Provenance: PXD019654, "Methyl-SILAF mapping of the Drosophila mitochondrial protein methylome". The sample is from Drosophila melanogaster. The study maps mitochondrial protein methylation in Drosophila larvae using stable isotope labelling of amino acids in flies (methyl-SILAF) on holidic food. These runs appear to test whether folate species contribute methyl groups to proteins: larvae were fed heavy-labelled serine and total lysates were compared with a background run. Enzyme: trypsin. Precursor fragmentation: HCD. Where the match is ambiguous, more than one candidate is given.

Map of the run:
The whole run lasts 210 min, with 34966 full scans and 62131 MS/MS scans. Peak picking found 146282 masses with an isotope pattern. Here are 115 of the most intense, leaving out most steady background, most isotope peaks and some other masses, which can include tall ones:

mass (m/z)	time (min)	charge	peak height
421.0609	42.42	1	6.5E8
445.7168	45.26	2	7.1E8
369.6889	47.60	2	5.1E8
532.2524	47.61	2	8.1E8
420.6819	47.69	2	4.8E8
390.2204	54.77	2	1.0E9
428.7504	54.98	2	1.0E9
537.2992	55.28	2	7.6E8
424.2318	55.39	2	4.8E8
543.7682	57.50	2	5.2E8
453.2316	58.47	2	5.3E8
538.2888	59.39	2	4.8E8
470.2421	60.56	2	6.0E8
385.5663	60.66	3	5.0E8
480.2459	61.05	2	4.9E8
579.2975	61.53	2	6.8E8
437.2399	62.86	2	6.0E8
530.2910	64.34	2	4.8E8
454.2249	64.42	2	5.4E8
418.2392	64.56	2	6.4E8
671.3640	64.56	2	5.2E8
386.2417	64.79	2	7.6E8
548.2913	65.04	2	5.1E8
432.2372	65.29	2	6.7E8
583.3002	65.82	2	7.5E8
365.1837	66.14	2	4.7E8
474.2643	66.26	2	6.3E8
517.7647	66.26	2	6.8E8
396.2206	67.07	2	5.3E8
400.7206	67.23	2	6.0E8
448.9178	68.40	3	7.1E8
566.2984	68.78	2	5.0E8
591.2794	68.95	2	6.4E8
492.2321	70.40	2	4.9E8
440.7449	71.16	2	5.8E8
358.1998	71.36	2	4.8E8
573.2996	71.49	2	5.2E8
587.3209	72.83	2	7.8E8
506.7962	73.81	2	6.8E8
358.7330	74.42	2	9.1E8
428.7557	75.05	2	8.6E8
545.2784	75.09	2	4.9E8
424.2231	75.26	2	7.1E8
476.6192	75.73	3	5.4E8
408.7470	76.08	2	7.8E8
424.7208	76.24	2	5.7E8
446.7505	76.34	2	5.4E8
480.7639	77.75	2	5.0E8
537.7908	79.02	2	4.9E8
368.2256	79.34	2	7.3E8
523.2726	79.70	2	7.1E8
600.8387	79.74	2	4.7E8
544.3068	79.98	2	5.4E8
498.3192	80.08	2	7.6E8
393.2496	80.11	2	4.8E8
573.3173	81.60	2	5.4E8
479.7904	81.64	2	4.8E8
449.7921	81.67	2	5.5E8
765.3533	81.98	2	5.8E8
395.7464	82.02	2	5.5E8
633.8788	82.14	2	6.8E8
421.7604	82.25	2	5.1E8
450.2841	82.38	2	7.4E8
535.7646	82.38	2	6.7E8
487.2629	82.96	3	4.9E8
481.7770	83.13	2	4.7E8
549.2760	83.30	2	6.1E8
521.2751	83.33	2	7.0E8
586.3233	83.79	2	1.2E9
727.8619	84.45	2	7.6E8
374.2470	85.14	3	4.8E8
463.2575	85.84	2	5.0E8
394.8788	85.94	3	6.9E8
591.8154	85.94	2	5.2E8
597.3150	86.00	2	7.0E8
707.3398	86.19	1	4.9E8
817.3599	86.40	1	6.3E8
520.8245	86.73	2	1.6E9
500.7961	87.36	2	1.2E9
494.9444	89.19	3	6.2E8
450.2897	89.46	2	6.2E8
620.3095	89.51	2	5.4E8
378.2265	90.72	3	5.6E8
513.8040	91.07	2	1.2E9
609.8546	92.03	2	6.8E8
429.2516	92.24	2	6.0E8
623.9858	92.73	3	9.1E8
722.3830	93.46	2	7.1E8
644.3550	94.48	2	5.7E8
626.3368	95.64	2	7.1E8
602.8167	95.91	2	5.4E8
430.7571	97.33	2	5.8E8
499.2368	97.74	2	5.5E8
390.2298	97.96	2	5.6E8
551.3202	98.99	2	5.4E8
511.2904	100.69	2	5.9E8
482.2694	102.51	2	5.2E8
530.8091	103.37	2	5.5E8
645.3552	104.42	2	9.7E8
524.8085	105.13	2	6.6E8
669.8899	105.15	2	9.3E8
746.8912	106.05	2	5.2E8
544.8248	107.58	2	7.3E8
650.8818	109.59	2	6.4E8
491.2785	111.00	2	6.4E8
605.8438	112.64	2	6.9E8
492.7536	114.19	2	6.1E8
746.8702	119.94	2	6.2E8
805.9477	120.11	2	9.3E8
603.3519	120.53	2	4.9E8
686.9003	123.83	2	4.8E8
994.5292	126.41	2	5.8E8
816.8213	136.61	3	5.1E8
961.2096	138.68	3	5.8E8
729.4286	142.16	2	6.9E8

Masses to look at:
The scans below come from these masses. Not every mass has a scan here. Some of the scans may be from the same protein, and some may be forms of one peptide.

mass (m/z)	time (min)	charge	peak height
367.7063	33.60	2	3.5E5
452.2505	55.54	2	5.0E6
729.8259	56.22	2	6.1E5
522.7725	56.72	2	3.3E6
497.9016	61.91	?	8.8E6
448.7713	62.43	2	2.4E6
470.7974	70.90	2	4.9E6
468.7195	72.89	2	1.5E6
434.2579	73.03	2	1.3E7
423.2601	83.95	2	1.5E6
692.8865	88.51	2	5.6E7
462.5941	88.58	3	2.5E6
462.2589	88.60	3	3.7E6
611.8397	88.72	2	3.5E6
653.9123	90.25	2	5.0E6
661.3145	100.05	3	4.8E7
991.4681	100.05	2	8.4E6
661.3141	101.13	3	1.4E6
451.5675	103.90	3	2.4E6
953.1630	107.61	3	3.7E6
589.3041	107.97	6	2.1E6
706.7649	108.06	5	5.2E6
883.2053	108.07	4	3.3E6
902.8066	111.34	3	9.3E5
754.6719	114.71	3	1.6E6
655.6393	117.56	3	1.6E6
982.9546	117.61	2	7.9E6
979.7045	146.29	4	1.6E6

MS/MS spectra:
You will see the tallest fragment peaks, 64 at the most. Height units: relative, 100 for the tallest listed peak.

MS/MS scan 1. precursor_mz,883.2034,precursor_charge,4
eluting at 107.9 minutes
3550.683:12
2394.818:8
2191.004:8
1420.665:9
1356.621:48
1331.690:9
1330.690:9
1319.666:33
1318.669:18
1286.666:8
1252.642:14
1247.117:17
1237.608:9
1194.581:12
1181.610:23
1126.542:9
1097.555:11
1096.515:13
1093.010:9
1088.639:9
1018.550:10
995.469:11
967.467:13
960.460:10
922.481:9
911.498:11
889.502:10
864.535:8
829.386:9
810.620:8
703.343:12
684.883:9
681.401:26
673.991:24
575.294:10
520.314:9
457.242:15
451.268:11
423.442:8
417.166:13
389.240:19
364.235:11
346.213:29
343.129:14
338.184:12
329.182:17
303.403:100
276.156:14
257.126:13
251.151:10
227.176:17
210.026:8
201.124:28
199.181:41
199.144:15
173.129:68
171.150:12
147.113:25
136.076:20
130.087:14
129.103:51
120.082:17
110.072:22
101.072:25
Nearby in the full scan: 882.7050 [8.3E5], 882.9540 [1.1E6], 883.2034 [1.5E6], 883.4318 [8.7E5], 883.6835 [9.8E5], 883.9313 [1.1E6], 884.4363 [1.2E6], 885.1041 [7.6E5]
Matches:
1) SIQQQSLHIPVLGHAEGVC[+57.0215]HVYIDRDADLEK selected as M+2 [fairly high]
Identified fragments: y1 (147.113) | y2 (276.156) | y3 (389.240) | y10 (1237.608) | y17(2+) (995.469) | y22(2+) (1247.117) | b2 (201.124) | b3 (329.182) | b4 (457.242) | b8 (922.481) | y1-H2O (129.103) | y1-NH3 (130.087) | y11-H2O (1318.669) | a2 (173.129) | int. SLH (338.184) | int. LHI (364.235) | int. SLHI (451.268) | immonium Q (101.072) | immonium H (110.072) | immonium Y (136.076) | y11-H2O isotope (1319.666)

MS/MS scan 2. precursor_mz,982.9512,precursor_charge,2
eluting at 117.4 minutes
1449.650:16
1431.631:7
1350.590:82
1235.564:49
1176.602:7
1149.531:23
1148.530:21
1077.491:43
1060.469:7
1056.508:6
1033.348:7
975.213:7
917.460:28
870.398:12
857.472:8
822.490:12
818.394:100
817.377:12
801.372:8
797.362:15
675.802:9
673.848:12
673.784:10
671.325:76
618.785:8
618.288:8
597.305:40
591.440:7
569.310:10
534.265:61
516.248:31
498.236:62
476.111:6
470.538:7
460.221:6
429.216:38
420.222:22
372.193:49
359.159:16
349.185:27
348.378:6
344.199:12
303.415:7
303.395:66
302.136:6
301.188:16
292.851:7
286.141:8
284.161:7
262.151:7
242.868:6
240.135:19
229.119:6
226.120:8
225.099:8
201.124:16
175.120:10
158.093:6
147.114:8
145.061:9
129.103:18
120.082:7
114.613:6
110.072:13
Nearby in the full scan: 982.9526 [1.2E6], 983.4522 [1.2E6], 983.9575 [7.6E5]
Matches:
1) [-17.0265]-QFLGSVDSAC[+57.0215]VFHNASSR [high]
Identified fragments: y1 (175.120) | y2 (262.151) | y3 (349.185) | y4 (420.222) | y5 (534.265) | y6 (671.325) | y7 (818.394) | y8 (917.460) | y9 (1077.491) | y10 (1148.530) | y11 (1235.564) | y11(2+) (618.288) | y12 (1350.590) | y12(2+) (675.802) | y13 (1449.650) | y15(2+) (797.362) | b3 (372.193) | b4 (429.216) | b5 (516.248) | b8 (817.377) | b13 (1431.631) | y1-NH3 (158.093) | y7-NH3 (801.372) | y9-NH3 (1060.469) | b5-H2O (498.236) | b6-H2O (597.305) | b9-H2O (870.398) | a3 (344.199) | int. GS (145.061) | int. SVD (302.136) | int. GSVD (359.159) | immonium H (110.072) | immonium F (120.082) | y11(2+) isotope (618.785) | y10 isotope (1149.531)

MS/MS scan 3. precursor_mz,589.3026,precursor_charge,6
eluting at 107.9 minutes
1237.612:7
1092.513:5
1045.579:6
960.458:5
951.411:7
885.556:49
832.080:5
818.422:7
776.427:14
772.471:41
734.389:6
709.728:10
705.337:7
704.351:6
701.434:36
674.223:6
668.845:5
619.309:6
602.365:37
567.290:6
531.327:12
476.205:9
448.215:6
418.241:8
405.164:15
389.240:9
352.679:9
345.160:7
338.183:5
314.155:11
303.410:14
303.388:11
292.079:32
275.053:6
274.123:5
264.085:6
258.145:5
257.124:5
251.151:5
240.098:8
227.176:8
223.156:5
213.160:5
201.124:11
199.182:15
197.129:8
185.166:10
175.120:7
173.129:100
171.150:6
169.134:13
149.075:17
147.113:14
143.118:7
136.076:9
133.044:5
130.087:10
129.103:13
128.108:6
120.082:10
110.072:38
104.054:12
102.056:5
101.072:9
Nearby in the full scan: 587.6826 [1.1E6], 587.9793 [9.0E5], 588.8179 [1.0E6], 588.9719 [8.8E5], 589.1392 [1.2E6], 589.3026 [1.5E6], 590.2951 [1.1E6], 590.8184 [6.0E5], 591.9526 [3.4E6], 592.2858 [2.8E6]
Matches:
1) SIQQQSLHIPVLGHAEGVC[+57.0215]HVYIDRDADLEK selected as M+3 [very low]
2) SIQQQ[+0.9840]SLHIPVLGHAEGVC[+57.0215]HVYIDRDADLEK selected as M+2 [very low]
3) SIQQ[+0.9840]QSLHIPVLGHAEGVC[+57.0215]HVYIDRDADLEK selected as M+2 [very low]
4) SIQ[+0.9840]QQSLHIPVLGHAEGVC[+57.0215]HVYIDRDADLEK selected as M+2 [very low]
Deamidation and a 13C precursor both add about 1 Da.
Identified fragments for the leading candidate: y1 (147.113) | y3 (389.240) | y10 (1237.612) | y10(2+) (619.309) | y11(2+) (668.845) | y19(2+) (1092.513) | b2 (201.124) | y1-H2O (129.103) | y1-NH3 (130.087) | y2-H2O (258.145) | b5-H2O (567.290) | a2 (173.129) | int. SLH (338.183) | immonium Q (101.072) | immonium E (102.056) | immonium H (110.072) | immonium C(cam) (133.044) | immonium Y (136.076)

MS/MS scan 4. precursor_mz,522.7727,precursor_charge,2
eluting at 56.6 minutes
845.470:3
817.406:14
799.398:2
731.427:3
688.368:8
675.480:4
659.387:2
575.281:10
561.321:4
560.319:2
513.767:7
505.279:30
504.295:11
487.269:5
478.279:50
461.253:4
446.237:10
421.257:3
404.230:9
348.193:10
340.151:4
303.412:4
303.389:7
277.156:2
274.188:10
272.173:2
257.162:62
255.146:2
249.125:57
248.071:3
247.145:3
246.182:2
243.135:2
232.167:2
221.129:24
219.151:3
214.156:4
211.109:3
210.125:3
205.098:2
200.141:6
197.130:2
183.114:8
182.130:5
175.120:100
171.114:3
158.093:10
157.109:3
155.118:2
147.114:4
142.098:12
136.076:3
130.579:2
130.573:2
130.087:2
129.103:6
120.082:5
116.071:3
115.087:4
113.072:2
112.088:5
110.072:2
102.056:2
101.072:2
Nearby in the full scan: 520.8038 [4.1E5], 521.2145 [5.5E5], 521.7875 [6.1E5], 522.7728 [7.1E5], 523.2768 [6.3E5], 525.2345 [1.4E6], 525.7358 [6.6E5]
Matches:
1) QVELESSPR [high]
Identified fragments: y1 (175.120) | y2 (272.173) | y4 (446.237) | y5 (575.281) | y6 (688.368) | y7 (817.406) | y1-H2O (157.109) | y1-NH3 (158.093) | y2-NH3 (255.146) | y7-H2O (799.398) | b2-H2O (210.125) | b2-NH3 (211.109) | b3-NH3 (340.151) | a1 (101.072) | a2 (200.141) | p-H2O(2+) (513.767) | immonium E (102.056) | immonium R-NH3 (112.088)

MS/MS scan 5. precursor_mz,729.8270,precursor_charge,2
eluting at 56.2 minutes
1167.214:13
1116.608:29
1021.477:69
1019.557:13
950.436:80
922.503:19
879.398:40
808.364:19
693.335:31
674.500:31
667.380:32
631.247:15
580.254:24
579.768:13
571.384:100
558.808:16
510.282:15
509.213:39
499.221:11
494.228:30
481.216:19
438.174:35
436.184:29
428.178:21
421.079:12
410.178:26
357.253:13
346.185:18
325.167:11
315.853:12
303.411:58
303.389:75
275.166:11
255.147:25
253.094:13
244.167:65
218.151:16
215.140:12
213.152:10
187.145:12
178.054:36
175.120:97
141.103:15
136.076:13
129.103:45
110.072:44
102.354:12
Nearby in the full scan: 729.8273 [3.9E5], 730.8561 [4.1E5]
Matches:
1) GQDHAAADFAEGGGR [high]
Identified fragments: y1 (175.120) | y4 (346.185) | y7 (693.335) | y8 (808.364) | y9 (879.398) | y10 (950.436) | y11 (1021.477) | y12(2+) (579.768) | b4 (438.174) | b5 (509.213) | b6 (580.254) | a4 (410.178) | a5 (481.216) | immonium H (110.072)

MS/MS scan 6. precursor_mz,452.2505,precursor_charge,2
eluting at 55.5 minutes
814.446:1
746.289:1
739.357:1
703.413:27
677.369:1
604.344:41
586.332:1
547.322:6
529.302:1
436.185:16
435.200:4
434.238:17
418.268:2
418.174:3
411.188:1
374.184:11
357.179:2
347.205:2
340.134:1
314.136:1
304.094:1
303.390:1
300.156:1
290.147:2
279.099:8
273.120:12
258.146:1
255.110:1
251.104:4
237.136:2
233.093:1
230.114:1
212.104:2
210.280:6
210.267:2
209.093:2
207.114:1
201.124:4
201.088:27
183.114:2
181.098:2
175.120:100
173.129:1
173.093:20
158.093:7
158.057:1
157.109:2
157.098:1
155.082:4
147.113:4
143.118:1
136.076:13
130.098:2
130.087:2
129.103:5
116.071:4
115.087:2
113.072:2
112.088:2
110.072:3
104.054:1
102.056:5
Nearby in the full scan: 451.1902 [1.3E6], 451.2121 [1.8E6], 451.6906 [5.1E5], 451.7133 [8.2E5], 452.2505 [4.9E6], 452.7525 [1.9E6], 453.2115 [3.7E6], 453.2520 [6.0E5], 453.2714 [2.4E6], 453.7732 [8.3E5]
Matches:
1) AEVGISTAR [high]
Identified fragments: y1 (175.120) | y3 (347.205) | y4 (434.238) | y5 (547.322) | y6 (604.344) | y7 (703.413) | b2 (201.088) | b3 (300.156) | b4 (357.179) | y1-H2O (157.109) | y1-NH3 (158.093) | y6-H2O (586.332) | y8-H2O (814.446) | a2 (173.093) | int. VG-CO (129.103) | int. VG (157.098) | int. IS-CO (173.129) | int. IS-H2O (183.114) | int. IS (201.124) | int. GIS (258.146) | immonium E (102.056) | immonium R-NH3 (112.088)

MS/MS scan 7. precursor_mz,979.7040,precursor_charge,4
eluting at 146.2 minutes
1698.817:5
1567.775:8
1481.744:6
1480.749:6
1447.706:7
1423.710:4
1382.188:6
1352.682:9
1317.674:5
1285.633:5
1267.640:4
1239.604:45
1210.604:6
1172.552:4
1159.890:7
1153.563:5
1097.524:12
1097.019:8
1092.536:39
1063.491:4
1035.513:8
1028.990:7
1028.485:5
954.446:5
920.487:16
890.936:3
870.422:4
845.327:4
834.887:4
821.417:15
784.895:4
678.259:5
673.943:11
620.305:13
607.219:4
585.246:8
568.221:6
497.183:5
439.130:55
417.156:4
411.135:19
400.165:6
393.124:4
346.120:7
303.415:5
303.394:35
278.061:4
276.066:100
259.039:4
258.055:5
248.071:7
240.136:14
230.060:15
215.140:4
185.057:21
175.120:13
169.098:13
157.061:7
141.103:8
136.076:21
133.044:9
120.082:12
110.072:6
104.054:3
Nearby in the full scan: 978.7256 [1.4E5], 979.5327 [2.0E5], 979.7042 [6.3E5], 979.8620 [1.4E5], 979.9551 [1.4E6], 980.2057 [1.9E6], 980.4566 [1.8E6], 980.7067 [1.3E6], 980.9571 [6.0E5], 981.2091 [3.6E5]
Matches:
1) C[+57.0215]DYPAAC[+57.0215]NAMETLLIHEDLMSGAIFGDVC[+57.0215]NMLKR [high]
Identified fragments: y1 (175.120) | y6 (821.417) | y7 (920.487) | y8 (1035.513) | y9 (1092.536) | y10 (1239.604) | y10(2+) (620.305) | y11 (1352.682) | y12 (1423.710) | y13 (1480.749) | y14 (1567.775) | y15 (1698.817) | y18(2+) (1028.485) | y19(2+) (1097.019) | y20(2+) (1153.563) | y31(3+) (1159.890) | b2 (276.066) | b3 (439.130) | b5 (607.219) | b6 (678.259) | b2-H2O (258.055) | a1 (133.044) | a2 (248.071) | a3 (411.135) | int. PA-CO (141.103) | int. PA (169.098) | int. TL (215.140) | int. PAA (240.136) | int. AC[+57.0215]N (346.120) | int. PAAC[+57.0215] (400.165) | int. AAC[+57.0215]N (417.156) | int. PAAC[+57.0215]NA (585.246) | immonium M (104.054) | immonium H (110.072) | immonium F (120.082) | immonium Y (136.076) | y18(2+) isotope (1028.990) | y19(2+) isotope (1097.524) | y13 isotope (1481.744)

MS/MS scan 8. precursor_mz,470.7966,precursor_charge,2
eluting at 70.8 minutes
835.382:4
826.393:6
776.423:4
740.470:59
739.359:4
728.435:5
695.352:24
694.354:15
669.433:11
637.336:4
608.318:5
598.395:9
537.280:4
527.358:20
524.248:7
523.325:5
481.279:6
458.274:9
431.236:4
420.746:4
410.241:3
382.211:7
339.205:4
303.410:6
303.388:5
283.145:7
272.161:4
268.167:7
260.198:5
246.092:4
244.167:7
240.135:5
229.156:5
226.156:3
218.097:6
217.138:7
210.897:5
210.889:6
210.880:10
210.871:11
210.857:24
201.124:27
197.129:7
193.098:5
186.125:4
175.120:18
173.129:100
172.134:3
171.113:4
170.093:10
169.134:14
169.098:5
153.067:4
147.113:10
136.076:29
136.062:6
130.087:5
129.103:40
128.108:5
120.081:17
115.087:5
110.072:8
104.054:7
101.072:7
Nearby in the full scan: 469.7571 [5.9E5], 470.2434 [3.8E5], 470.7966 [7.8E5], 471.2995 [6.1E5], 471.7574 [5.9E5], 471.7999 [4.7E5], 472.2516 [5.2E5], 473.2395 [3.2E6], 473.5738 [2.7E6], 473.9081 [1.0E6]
Matches:
1) TVAAAPAVLK [high]
Identified fragments: y1 (147.113) | y2 (260.198) | y5 (527.358) | y6 (598.395) | y7 (669.433) | y8 (740.470) | b2 (201.124) | b3 (272.161) | y1-H2O (129.103) | y1-NH3 (130.087) | a2 (173.129) | a3 (244.167) | int. AAP (240.135) | int. PAV (268.167) | int. APAV (339.205)

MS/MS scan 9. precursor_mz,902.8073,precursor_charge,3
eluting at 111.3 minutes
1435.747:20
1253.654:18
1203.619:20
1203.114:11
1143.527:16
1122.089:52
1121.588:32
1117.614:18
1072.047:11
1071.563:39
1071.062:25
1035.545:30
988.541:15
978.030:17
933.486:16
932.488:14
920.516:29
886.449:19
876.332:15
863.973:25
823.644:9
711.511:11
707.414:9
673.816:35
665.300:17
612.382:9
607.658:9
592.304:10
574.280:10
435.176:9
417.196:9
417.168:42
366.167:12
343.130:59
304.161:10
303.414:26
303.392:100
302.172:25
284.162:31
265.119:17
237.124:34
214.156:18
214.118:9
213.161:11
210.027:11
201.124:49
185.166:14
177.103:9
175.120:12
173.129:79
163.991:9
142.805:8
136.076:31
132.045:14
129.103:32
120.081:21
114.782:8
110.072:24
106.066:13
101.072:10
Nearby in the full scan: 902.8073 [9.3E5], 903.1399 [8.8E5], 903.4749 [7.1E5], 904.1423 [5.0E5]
Matches:
1) TVTYTADDINGFNAVVQREPVVAAR [fairly high]
Identified fragments: y1 (175.120) | y6 (612.382) | y16(2+) (863.973) | y17(2+) (920.516) | y18(2+) (978.030) | y19(2+) (1035.545) | y20(2+) (1071.062) | y21(2+) (1121.588) | y22(2+) (1203.114) | y23(2+) (1253.654) | b2 (201.124) | b3 (302.172) | b3-H2O (284.162) | a2 (173.129) | int. TYT (366.167) | immonium Q (101.072) | immonium F (120.081) | immonium Y (136.076) | y20(2+) isotope (1071.563) | y21(2+) isotope (1122.089) | y22(2+) isotope (1203.619)

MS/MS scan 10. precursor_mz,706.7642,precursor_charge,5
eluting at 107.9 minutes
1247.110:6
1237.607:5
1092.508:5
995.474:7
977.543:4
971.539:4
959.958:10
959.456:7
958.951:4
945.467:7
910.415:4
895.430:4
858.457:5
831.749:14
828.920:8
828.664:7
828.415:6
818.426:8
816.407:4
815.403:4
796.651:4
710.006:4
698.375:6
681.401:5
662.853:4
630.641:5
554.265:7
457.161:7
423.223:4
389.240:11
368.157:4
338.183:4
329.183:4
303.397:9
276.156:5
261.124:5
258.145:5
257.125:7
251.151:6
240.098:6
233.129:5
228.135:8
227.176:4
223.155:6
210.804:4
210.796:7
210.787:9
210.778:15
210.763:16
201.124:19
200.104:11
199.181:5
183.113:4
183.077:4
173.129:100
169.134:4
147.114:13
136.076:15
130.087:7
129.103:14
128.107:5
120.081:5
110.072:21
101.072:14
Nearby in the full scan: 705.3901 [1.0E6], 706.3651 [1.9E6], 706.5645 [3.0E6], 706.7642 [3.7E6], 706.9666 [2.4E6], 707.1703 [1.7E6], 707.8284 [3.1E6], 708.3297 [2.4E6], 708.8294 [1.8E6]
Matches:
1) SIQQQSLHIPVLGHAEGVC[+57.0215]HVYIDRDADLEK selected as M+2 [fairly high]
Identified fragments: y1 (147.114) | y2 (276.156) | y3 (389.240) | y10 (1237.607) | y15(2+) (895.430) | y16(2+) (959.958) | y17(2+) (995.474) | y19(2+) (1092.508) | y22(2+) (1247.110) | y22(3+) (831.749) | b2 (201.124) | b3 (329.183) | y1-H2O (129.103) | y1-NH3 (130.087) | y2-H2O (258.145) | y7-H2O (828.415) | b2-H2O (183.113) | a2 (173.129) | int. LH-CO (223.155) | int. LH (251.151) | int. QQ (257.125) | int. SLH (338.183) | immonium Q (101.072) | immonium H (110.072) | immonium Y (136.076)

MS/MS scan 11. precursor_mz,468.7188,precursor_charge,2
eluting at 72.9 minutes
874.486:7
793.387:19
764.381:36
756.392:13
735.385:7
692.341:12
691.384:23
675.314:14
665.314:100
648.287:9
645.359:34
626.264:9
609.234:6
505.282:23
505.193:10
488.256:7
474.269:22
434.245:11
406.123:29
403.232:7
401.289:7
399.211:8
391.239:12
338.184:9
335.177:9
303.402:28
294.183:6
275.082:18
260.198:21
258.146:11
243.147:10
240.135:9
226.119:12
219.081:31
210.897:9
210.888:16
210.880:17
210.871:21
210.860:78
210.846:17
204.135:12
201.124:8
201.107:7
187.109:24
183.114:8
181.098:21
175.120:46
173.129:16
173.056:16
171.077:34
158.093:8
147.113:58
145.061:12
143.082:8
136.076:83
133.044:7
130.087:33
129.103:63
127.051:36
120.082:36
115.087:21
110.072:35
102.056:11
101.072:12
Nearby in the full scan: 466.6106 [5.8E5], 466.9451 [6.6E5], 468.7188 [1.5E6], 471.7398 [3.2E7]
Matches:
1) GDVC[+57.0215]NMLK [high]
Identified fragments: y1 (147.113) | y2 (260.198) | y3 (391.239) | y4 (505.282) | y5 (665.314) | y6 (764.381) | b2 (173.056) | y1-H2O (129.103) | y1-NH3 (130.087) | y4-NH3 (488.256) | y5-NH3 (648.287) | a2 (145.061) | int. C[+57.0215]NM (406.123) | int. VC[+57.0215]NM (505.193) | immonium C(cam) (133.044)

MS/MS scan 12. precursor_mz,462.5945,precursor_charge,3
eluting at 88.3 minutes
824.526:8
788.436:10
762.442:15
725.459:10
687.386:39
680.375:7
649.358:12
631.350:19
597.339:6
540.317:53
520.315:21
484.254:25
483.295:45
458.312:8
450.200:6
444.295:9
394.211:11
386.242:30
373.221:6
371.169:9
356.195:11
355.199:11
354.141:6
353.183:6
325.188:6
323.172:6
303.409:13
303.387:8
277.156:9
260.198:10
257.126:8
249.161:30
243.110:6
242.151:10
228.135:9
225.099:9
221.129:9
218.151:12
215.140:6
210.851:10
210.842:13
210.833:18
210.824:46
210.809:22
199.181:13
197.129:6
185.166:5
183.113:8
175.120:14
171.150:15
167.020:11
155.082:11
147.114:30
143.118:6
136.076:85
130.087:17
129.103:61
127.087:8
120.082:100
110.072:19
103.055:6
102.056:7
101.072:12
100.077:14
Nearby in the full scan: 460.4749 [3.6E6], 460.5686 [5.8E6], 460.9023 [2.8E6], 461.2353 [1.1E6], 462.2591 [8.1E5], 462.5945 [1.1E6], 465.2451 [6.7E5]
Matches:
1) LNQQLTFGPPAAK selected as M+1 [high]
Identified fragments: y1 (147.114) | y2 (218.151) | y4 (386.242) | y5 (483.295) | y5(2+) (242.151) | y6 (540.317) | y7 (687.386) | y8 (788.436) | b2 (228.135) | b3 (356.195) | b4 (484.254) | b5 (597.339) | y1-H2O (129.103) | y1-NH3 (130.087) | b6-H2O (680.375) | int. GPPA (323.172) | int. NQQ (371.169) | immonium Q (101.072) | immonium F (120.082)

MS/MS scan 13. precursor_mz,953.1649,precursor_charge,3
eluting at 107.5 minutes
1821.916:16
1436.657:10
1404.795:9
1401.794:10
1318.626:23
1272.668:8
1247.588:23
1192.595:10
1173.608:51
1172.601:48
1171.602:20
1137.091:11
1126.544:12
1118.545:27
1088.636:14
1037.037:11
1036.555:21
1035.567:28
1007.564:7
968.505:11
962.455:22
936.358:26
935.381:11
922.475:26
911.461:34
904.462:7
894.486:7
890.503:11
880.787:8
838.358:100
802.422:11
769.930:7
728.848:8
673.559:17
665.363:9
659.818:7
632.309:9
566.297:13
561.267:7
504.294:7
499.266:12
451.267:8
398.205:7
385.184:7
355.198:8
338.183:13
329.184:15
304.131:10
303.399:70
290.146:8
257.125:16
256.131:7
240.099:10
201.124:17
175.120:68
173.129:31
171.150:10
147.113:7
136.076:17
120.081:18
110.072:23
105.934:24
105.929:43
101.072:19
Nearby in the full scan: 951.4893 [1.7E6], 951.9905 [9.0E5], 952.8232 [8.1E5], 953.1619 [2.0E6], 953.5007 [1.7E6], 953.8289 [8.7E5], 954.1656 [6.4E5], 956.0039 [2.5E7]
Matches:
1) SIQQQSLHIPVLGHAEGVC[+57.0215]HVYIDR selected as M+1 [high]
Identified fragments: y1 (175.120) | y2 (290.146) | y4 (566.297) | y5 (665.363) | y6 (802.422) | y7 (962.455) | y9 (1118.545) | y10 (1247.588) | y11 (1318.626) | y11(2+) (659.818) | y16 (1821.916) | y16(2+) (911.461) | b2 (201.124) | b3 (329.184) | b8 (922.475) | b9 (1035.567) | b13 (1401.794) | b14(2+) (769.930) | b8-H2O (904.462) | b21-H2O(2+) (1137.091) | a2 (173.129) | a8 (894.486) | a9 (1007.564) | int. SLH (338.183) | int. QQQ (385.184) | int. SLHI (451.267) | int. PVLGH (504.294) | immonium Q (101.072) | immonium H (110.072) | immonium Y (136.076)

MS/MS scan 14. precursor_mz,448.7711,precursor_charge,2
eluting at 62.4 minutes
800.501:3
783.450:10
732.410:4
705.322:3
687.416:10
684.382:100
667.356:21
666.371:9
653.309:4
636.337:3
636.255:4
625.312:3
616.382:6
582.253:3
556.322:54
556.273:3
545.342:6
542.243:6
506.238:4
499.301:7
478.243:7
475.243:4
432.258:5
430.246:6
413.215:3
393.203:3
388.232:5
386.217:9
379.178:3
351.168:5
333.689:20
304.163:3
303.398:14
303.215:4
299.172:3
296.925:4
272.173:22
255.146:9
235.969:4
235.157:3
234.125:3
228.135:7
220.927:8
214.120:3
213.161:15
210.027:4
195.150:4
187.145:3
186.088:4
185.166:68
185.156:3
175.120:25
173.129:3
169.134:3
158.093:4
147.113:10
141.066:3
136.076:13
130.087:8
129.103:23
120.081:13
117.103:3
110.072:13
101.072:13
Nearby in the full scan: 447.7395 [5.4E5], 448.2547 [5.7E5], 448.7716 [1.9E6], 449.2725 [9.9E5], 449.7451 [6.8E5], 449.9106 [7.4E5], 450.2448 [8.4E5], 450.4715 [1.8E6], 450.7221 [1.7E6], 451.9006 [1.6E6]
Matches:
1) VQAVLPNR [low]
2) LLHTERK [very low]
The evidence is split between these peptides.
Identified fragments for the leading candidate: y1 (175.120) | y3 (386.217) | y4 (499.301) | b2 (228.135) | b3 (299.172) | y1-NH3 (158.093) | immonium Q (101.072)

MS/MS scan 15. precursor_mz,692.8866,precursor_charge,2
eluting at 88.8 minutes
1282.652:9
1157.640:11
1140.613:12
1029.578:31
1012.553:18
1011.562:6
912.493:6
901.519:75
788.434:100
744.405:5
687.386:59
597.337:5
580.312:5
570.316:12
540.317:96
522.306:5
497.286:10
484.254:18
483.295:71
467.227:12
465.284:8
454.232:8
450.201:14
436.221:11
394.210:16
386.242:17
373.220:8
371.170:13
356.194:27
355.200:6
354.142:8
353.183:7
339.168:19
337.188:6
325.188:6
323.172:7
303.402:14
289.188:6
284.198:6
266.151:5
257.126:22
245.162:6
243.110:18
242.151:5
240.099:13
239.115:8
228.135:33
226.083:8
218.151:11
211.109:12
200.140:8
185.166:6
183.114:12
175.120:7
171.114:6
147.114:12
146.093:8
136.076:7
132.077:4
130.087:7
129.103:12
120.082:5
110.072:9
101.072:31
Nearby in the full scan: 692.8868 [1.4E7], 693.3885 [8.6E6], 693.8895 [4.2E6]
Matches:
1) LNQQLTFGPPAAK [high]
Identified fragments: y1 (147.114) | y2 (218.151) | y3 (289.188) | y4 (386.242) | y5 (483.295) | y6 (540.317) | y7 (687.386) | y8 (788.434) | y9 (901.519) | y10 (1029.578) | y11 (1157.640) | b2 (228.135) | b3 (356.194) | b4 (484.254) | b5 (597.337) | y1-H2O (129.103) | y1-NH3 (130.087) | y10-H2O (1011.562) | y10-NH3 (1012.553) | y11-NH3 (1140.613) | y11-H2O(2+) (570.316) | b2-NH3 (211.109) | b3-NH3 (339.168) | b4-NH3 (467.227) | b5-NH3 (580.312) | a2 (200.140) | int. QL (242.151) | int. NQ (243.110) | int. QQ (257.126) | int. PPA (266.151) | int. GPPA (323.172) | int. PPAA (337.188) | int. NQQ (371.170) | immonium Q (101.072) | immonium F (120.082)

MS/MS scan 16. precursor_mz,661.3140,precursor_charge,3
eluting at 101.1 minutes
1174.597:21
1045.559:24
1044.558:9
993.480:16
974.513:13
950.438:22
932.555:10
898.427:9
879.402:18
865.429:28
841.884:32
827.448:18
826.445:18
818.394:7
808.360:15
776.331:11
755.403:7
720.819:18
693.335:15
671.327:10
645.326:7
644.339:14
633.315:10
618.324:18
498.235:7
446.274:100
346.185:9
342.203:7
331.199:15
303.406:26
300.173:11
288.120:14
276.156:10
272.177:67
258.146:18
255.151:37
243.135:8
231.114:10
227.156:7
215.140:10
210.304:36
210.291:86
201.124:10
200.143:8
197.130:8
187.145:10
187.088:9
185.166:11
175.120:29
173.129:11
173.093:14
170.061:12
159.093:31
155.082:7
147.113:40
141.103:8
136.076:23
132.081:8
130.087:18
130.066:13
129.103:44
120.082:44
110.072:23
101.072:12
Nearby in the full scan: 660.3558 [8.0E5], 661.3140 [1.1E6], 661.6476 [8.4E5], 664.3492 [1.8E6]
Relative to scan 5, this peptide measures about 523.28 Da heavier. Shared peaks include scan 5's y1, y4, y7, y8, y9 and y10.
Matches:
1) WILEGQD[-18.0106]HAAADFAEGGGR [medium]
Identified fragments: y1 (175.120) | y4 (346.185) | y7 (693.335) | y8 (808.360) | y9 (879.402) | y10 (950.438) | y15(2+) (720.819) | y17(2+) (841.884) | y18(2+) (898.427) | b2 (300.173) | y16-H2O(2+) (776.331) | a2 (272.177) | immonium Q (101.072) | immonium H (110.072) | immonium F (120.082) | immonium W (159.093)

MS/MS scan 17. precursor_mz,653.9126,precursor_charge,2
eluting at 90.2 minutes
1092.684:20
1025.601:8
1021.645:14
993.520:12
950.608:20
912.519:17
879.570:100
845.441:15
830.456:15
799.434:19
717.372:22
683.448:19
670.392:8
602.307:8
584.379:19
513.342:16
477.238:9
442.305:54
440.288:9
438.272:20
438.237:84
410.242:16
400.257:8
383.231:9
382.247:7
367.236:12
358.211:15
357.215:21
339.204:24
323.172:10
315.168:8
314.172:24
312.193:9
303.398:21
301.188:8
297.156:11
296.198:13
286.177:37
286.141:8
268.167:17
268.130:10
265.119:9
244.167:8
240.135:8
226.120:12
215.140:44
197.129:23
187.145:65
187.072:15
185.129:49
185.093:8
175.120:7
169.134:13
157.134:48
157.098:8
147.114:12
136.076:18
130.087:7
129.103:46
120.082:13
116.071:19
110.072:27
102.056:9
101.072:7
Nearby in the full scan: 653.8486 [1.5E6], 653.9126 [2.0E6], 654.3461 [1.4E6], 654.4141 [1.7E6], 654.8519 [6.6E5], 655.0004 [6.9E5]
Matches:
1) TLAAAPVVAAPVVK [high]
Identified fragments: y1 (147.114) | y4 (442.305) | y5 (513.342) | y6 (584.379) | y7 (683.448) | y9 (879.570) | y9(2+) (440.288) | y10 (950.608) | y11 (1021.645) | y12 (1092.684) | b2 (215.140) | b3 (286.177) | b4 (357.215) | y1-H2O (129.103) | y1-NH3 (130.087) | b2-H2O (197.129) | b3-H2O (268.167) | b4-H2O (339.204) | b5-H2O (410.242) | a2 (187.145) | int. LA-CO (157.134) | int. LA (185.129) | int. AAP (240.135) | int. PVV (296.198) | int. APVV (367.236) | int. PVVAA (438.272)

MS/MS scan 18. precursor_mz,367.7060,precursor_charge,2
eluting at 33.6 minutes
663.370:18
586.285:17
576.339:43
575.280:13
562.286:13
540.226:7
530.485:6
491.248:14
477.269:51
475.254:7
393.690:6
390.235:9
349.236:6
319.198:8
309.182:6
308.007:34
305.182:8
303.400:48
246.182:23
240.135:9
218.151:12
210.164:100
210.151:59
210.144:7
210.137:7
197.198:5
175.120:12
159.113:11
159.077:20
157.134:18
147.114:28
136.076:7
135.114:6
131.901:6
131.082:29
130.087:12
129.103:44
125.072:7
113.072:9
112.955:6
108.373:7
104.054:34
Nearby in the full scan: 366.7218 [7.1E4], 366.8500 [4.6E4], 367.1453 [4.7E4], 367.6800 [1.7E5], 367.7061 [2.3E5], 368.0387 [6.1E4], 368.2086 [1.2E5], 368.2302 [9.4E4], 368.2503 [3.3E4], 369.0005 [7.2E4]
Matches:
1) ASVSATAK [high]
Identified fragments: y1 (147.114) | y2 (218.151) | y3 (319.198) | y4 (390.235) | y5 (477.269) | y6 (576.339) | y7 (663.370) | b2 (159.077) | y1-H2O (129.103) | y1-NH3 (130.087) | b3-H2O (240.135) | a2 (131.082)

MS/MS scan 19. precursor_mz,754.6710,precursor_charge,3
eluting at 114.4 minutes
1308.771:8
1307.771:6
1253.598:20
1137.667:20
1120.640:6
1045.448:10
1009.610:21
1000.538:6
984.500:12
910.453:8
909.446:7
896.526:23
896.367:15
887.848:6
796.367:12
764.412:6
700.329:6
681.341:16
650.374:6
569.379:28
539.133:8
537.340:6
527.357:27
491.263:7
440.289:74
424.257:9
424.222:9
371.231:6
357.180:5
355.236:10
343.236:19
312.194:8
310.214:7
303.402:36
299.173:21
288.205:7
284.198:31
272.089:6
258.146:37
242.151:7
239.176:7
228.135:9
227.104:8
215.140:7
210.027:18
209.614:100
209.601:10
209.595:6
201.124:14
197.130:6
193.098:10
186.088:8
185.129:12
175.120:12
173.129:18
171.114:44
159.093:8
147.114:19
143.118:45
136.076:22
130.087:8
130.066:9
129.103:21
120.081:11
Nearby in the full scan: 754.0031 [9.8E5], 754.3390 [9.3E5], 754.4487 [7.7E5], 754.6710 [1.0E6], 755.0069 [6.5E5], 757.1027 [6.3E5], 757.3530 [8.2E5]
Matches: none found
Some peaks fit a peptide that may have been co-isolated: SLGLQLTQNLPPVK [z=2] - y1 (147.114) | b2 (201.124) | b3 (258.146) | y3 (343.236) | b4 (371.231) | y4 (440.289) | y8 (896.526) | y9 (1009.610) | y10 (1137.667) | y12 (1307.771)

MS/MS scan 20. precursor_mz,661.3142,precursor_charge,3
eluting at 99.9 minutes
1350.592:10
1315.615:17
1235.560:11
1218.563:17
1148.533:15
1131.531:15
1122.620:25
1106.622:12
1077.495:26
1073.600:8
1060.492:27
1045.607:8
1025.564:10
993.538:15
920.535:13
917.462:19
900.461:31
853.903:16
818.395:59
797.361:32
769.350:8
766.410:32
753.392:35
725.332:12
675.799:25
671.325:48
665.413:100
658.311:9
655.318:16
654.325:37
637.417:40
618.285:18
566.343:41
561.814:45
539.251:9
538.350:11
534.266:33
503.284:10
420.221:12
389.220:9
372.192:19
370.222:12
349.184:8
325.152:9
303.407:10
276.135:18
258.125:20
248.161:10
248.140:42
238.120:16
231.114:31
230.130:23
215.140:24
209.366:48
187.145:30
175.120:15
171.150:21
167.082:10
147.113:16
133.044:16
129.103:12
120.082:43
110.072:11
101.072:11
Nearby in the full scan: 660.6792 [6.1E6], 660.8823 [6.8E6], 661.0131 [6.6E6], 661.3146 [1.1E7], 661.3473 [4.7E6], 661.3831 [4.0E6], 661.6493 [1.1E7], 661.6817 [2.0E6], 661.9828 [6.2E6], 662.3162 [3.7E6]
Compared with scan 2, the neutral mass is about 17.03 Da heavier. Shared peaks include scan 2's y8, y9, y10, y11, y11(2+), y12, y12(2+) and y15(2+). Shifted by that mass: scan 2's b3 to 389.220.
Matches:
1) QFLGSVDSAC[+57.0215]VFHNASSR [high]
Identified fragments: y1 (175.120) | y3 (349.184) | y4 (420.221) | y5 (534.266) | y6 (671.325) | y7 (818.395) | y8 (917.462) | y9 (1077.495) | y9(2+) (539.251) | y10 (1148.533) | y11 (1235.560) | y11(2+) (618.285) | y12 (1350.592) | y12(2+) (675.799) | y13(2+) (725.332) | y15(2+) (797.361) | y16(2+) (853.903) | b2 (276.135) | b3 (389.220) | b2-H2O (258.125) | b3-NH3 (372.192) | a1 (101.072) | a2 (248.140) | immonium H (110.072) | immonium F (120.082) | immonium C(cam) (133.044)

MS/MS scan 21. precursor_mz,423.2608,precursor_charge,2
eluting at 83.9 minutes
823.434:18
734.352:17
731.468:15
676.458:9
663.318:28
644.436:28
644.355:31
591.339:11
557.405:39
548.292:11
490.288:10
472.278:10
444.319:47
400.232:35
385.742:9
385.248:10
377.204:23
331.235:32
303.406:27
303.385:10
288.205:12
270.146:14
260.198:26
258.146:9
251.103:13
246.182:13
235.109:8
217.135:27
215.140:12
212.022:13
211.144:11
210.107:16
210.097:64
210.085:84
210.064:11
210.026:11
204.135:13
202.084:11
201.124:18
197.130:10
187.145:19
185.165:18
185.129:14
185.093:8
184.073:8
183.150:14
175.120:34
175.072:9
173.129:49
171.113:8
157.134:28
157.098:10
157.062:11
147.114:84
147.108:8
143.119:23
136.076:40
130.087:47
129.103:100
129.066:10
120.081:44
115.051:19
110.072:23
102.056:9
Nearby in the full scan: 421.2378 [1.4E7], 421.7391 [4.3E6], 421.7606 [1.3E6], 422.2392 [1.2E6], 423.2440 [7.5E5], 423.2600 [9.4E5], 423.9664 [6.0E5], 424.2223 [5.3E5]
Matches:
1) GGSSLLAIK [high]
Identified fragments: y1 (147.114) | y2 (260.198) | y3 (331.235) | y4 (444.319) | y5 (557.405) | y6 (644.436) | y7 (731.468) | b2 (115.051) | b3 (202.084) | y1-H2O (129.103) | y1-NH3 (130.087) | y8-H2O(2+) (385.742) | b3-H2O (184.073) | int. SLLA (385.248)

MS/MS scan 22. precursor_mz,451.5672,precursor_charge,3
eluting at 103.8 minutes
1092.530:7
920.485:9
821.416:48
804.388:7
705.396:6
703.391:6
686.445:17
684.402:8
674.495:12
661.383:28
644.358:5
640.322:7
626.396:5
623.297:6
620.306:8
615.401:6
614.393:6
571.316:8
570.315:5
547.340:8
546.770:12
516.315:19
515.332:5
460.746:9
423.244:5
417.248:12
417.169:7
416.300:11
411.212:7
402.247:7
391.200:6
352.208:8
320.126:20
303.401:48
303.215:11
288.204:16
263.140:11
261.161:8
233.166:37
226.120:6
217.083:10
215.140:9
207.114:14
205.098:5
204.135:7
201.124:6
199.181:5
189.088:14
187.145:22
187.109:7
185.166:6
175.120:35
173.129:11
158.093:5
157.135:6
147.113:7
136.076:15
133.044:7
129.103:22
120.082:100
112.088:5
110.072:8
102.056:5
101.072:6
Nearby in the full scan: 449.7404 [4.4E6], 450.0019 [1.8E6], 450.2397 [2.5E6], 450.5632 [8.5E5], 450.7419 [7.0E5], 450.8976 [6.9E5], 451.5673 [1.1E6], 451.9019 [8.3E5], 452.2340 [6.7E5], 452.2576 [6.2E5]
Against scan 7, the neutral mass is about 2563.11 Da lighter. Recurring here: that scan's y1, y6, y7, y9 and y10(2+).
Matches:
1) IFGDVC[+57.0215]NMLKR [high]
Identified fragments: y1 (175.120) | y2 (303.215) | y3 (416.300) | y4 (547.340) | y5 (661.383) | y6 (821.416) | y6(2+) (411.212) | y7 (920.485) | y7(2+) (460.746) | y9 (1092.530) | y9(2+) (546.770) | y10(2+) (620.306) | b2 (261.161) | y1-NH3 (158.093) | y5-NH3 (644.358) | y6-NH3 (804.388) | a2 (233.166) | int. FG (205.098) | int. FGD (320.126) | immonium R-NH3 (112.088) | immonium F (120.082) | immonium C(cam) (133.044)

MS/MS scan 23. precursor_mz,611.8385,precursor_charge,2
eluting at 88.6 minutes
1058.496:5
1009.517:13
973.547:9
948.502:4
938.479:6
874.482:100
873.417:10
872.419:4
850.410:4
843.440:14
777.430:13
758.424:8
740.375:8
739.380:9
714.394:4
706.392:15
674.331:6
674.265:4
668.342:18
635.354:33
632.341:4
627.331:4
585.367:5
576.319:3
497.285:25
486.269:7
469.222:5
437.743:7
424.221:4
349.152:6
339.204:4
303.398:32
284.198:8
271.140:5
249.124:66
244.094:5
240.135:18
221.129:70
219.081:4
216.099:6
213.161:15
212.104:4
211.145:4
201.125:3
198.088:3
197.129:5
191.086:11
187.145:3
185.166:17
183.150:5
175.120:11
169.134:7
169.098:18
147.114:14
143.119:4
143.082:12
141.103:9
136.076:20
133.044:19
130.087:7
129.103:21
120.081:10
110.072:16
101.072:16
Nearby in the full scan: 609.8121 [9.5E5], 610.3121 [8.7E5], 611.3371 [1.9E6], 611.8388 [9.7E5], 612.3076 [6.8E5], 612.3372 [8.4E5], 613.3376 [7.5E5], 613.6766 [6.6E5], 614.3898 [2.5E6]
Matches:
1) TFVPAAPVYTR selected as M+1 [high]
Identified fragments: y1 (175.120) | y5 (635.354) | y6 (706.392) | y7 (777.430) | y8 (874.482) | y8(2+) (437.743) | y9 (973.547) | b2 (249.124) | a2 (221.129) | int. PA-CO (141.103) | int. AA (143.082) | int. PA (169.098) | int. VP-CO (169.134) | int. VP (197.129) | int. PAA (240.135) | int. VPAA (339.204) | immonium F (120.081) | immonium Y (136.076)

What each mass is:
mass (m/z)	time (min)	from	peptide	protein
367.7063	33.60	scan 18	ASVSATAK	His1
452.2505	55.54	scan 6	AEVGISTAR	P5CS
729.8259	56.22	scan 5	GQDHAAADFAEGGGR	P5CS
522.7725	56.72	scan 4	QVELESSPR	Cpr31A
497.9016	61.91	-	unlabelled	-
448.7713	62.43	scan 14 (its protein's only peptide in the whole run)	VQAVLPNR (uncertain)	Aminopeptidase (Q9VJN2), if the peptide is right (rests on one peptide)
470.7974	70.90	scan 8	TVAAAPAVLK	Cpr31A
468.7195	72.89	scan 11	GDVC[+57.0215]NMLK	P5CS
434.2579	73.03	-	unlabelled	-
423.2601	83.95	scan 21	GGSSLLAIK	His1
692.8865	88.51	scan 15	LNQQLTFGPPAAK	P5CS
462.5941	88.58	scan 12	LNQQLTFGPPAAK selected as M+1	P5CS
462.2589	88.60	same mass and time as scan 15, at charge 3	LNQQLTFGPPAAK	P5CS
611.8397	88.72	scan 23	TFVPAAPVYTR selected as M+1	Cpr31A
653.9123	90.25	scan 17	TLAAAPVVAAPVVK	Cpr31A
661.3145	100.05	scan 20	QFLGSVDSAC[+57.0215]VFHNASSR	P5CS
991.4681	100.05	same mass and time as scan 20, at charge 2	QFLGSVDSAC[+57.0215]VFHNASSR	P5CS
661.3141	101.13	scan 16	WILEGQD[-18.0106]HAAADFAEGGGR (uncertain)	P5CS, if the peptide is right
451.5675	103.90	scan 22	IFGDVC[+57.0215]NMLKR	P5CS
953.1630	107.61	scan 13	SIQQQSLHIPVLGHAEGVC[+57.0215]HVYIDR selected as M+1	P5CS
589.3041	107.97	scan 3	SIQQQSLHIPVLGHAEGVC[+57.0215]HVYIDRDADLEK selected as M+3 (only a guess)	P5CS, if the peptide is right
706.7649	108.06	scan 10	SIQQQSLHIPVLGHAEGVC[+57.0215]HVYIDRDADLEK selected as M+2	P5CS
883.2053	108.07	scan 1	SIQQQSLHIPVLGHAEGVC[+57.0215]HVYIDRDADLEK selected as M+2	P5CS
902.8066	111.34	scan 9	TVTYTADDINGFNAVVQREPVVAAR	Cpr31A
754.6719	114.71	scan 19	unlabelled	-
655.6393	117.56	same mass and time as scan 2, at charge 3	[-17.0265]-QFLGSVDSAC[+57.0215]VFHNASSR	P5CS
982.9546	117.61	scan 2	[-17.0265]-QFLGSVDSAC[+57.0215]VFHNASSR	P5CS
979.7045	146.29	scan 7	C[+57.0215]DYPAAC[+57.0215]NAMETLLIHEDLMSGAIFGDVC[+57.0215]NMLKR	P5CS

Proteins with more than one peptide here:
- Scans 1, 2, 5, 6, 7, 10, 11, 12, 13, 15, 20 and 22: 9 peptides of Delta-1-pyrroline-5-carboxylate synthase (P5CS, Q9VNW6). These scans cover residues 552-582, 592-625, 636-648, 695-712, 723-731 and 752-766 of its 776 residues. Scans 3 and 16 may belong here too.
- Scans 4, 8, 9, 17 and 23: 5 peptides of Cuticular protein 31A (Cpr31A, Q8IPD5). These scans cover residues 64-74, 102-134 and 176-200 of its 340 residues.
- Scans 18 and 21: 2 peptides of Histone H1 (His1, P02255). These scans cover residues 64-72 and 238-245 of its 256 residues.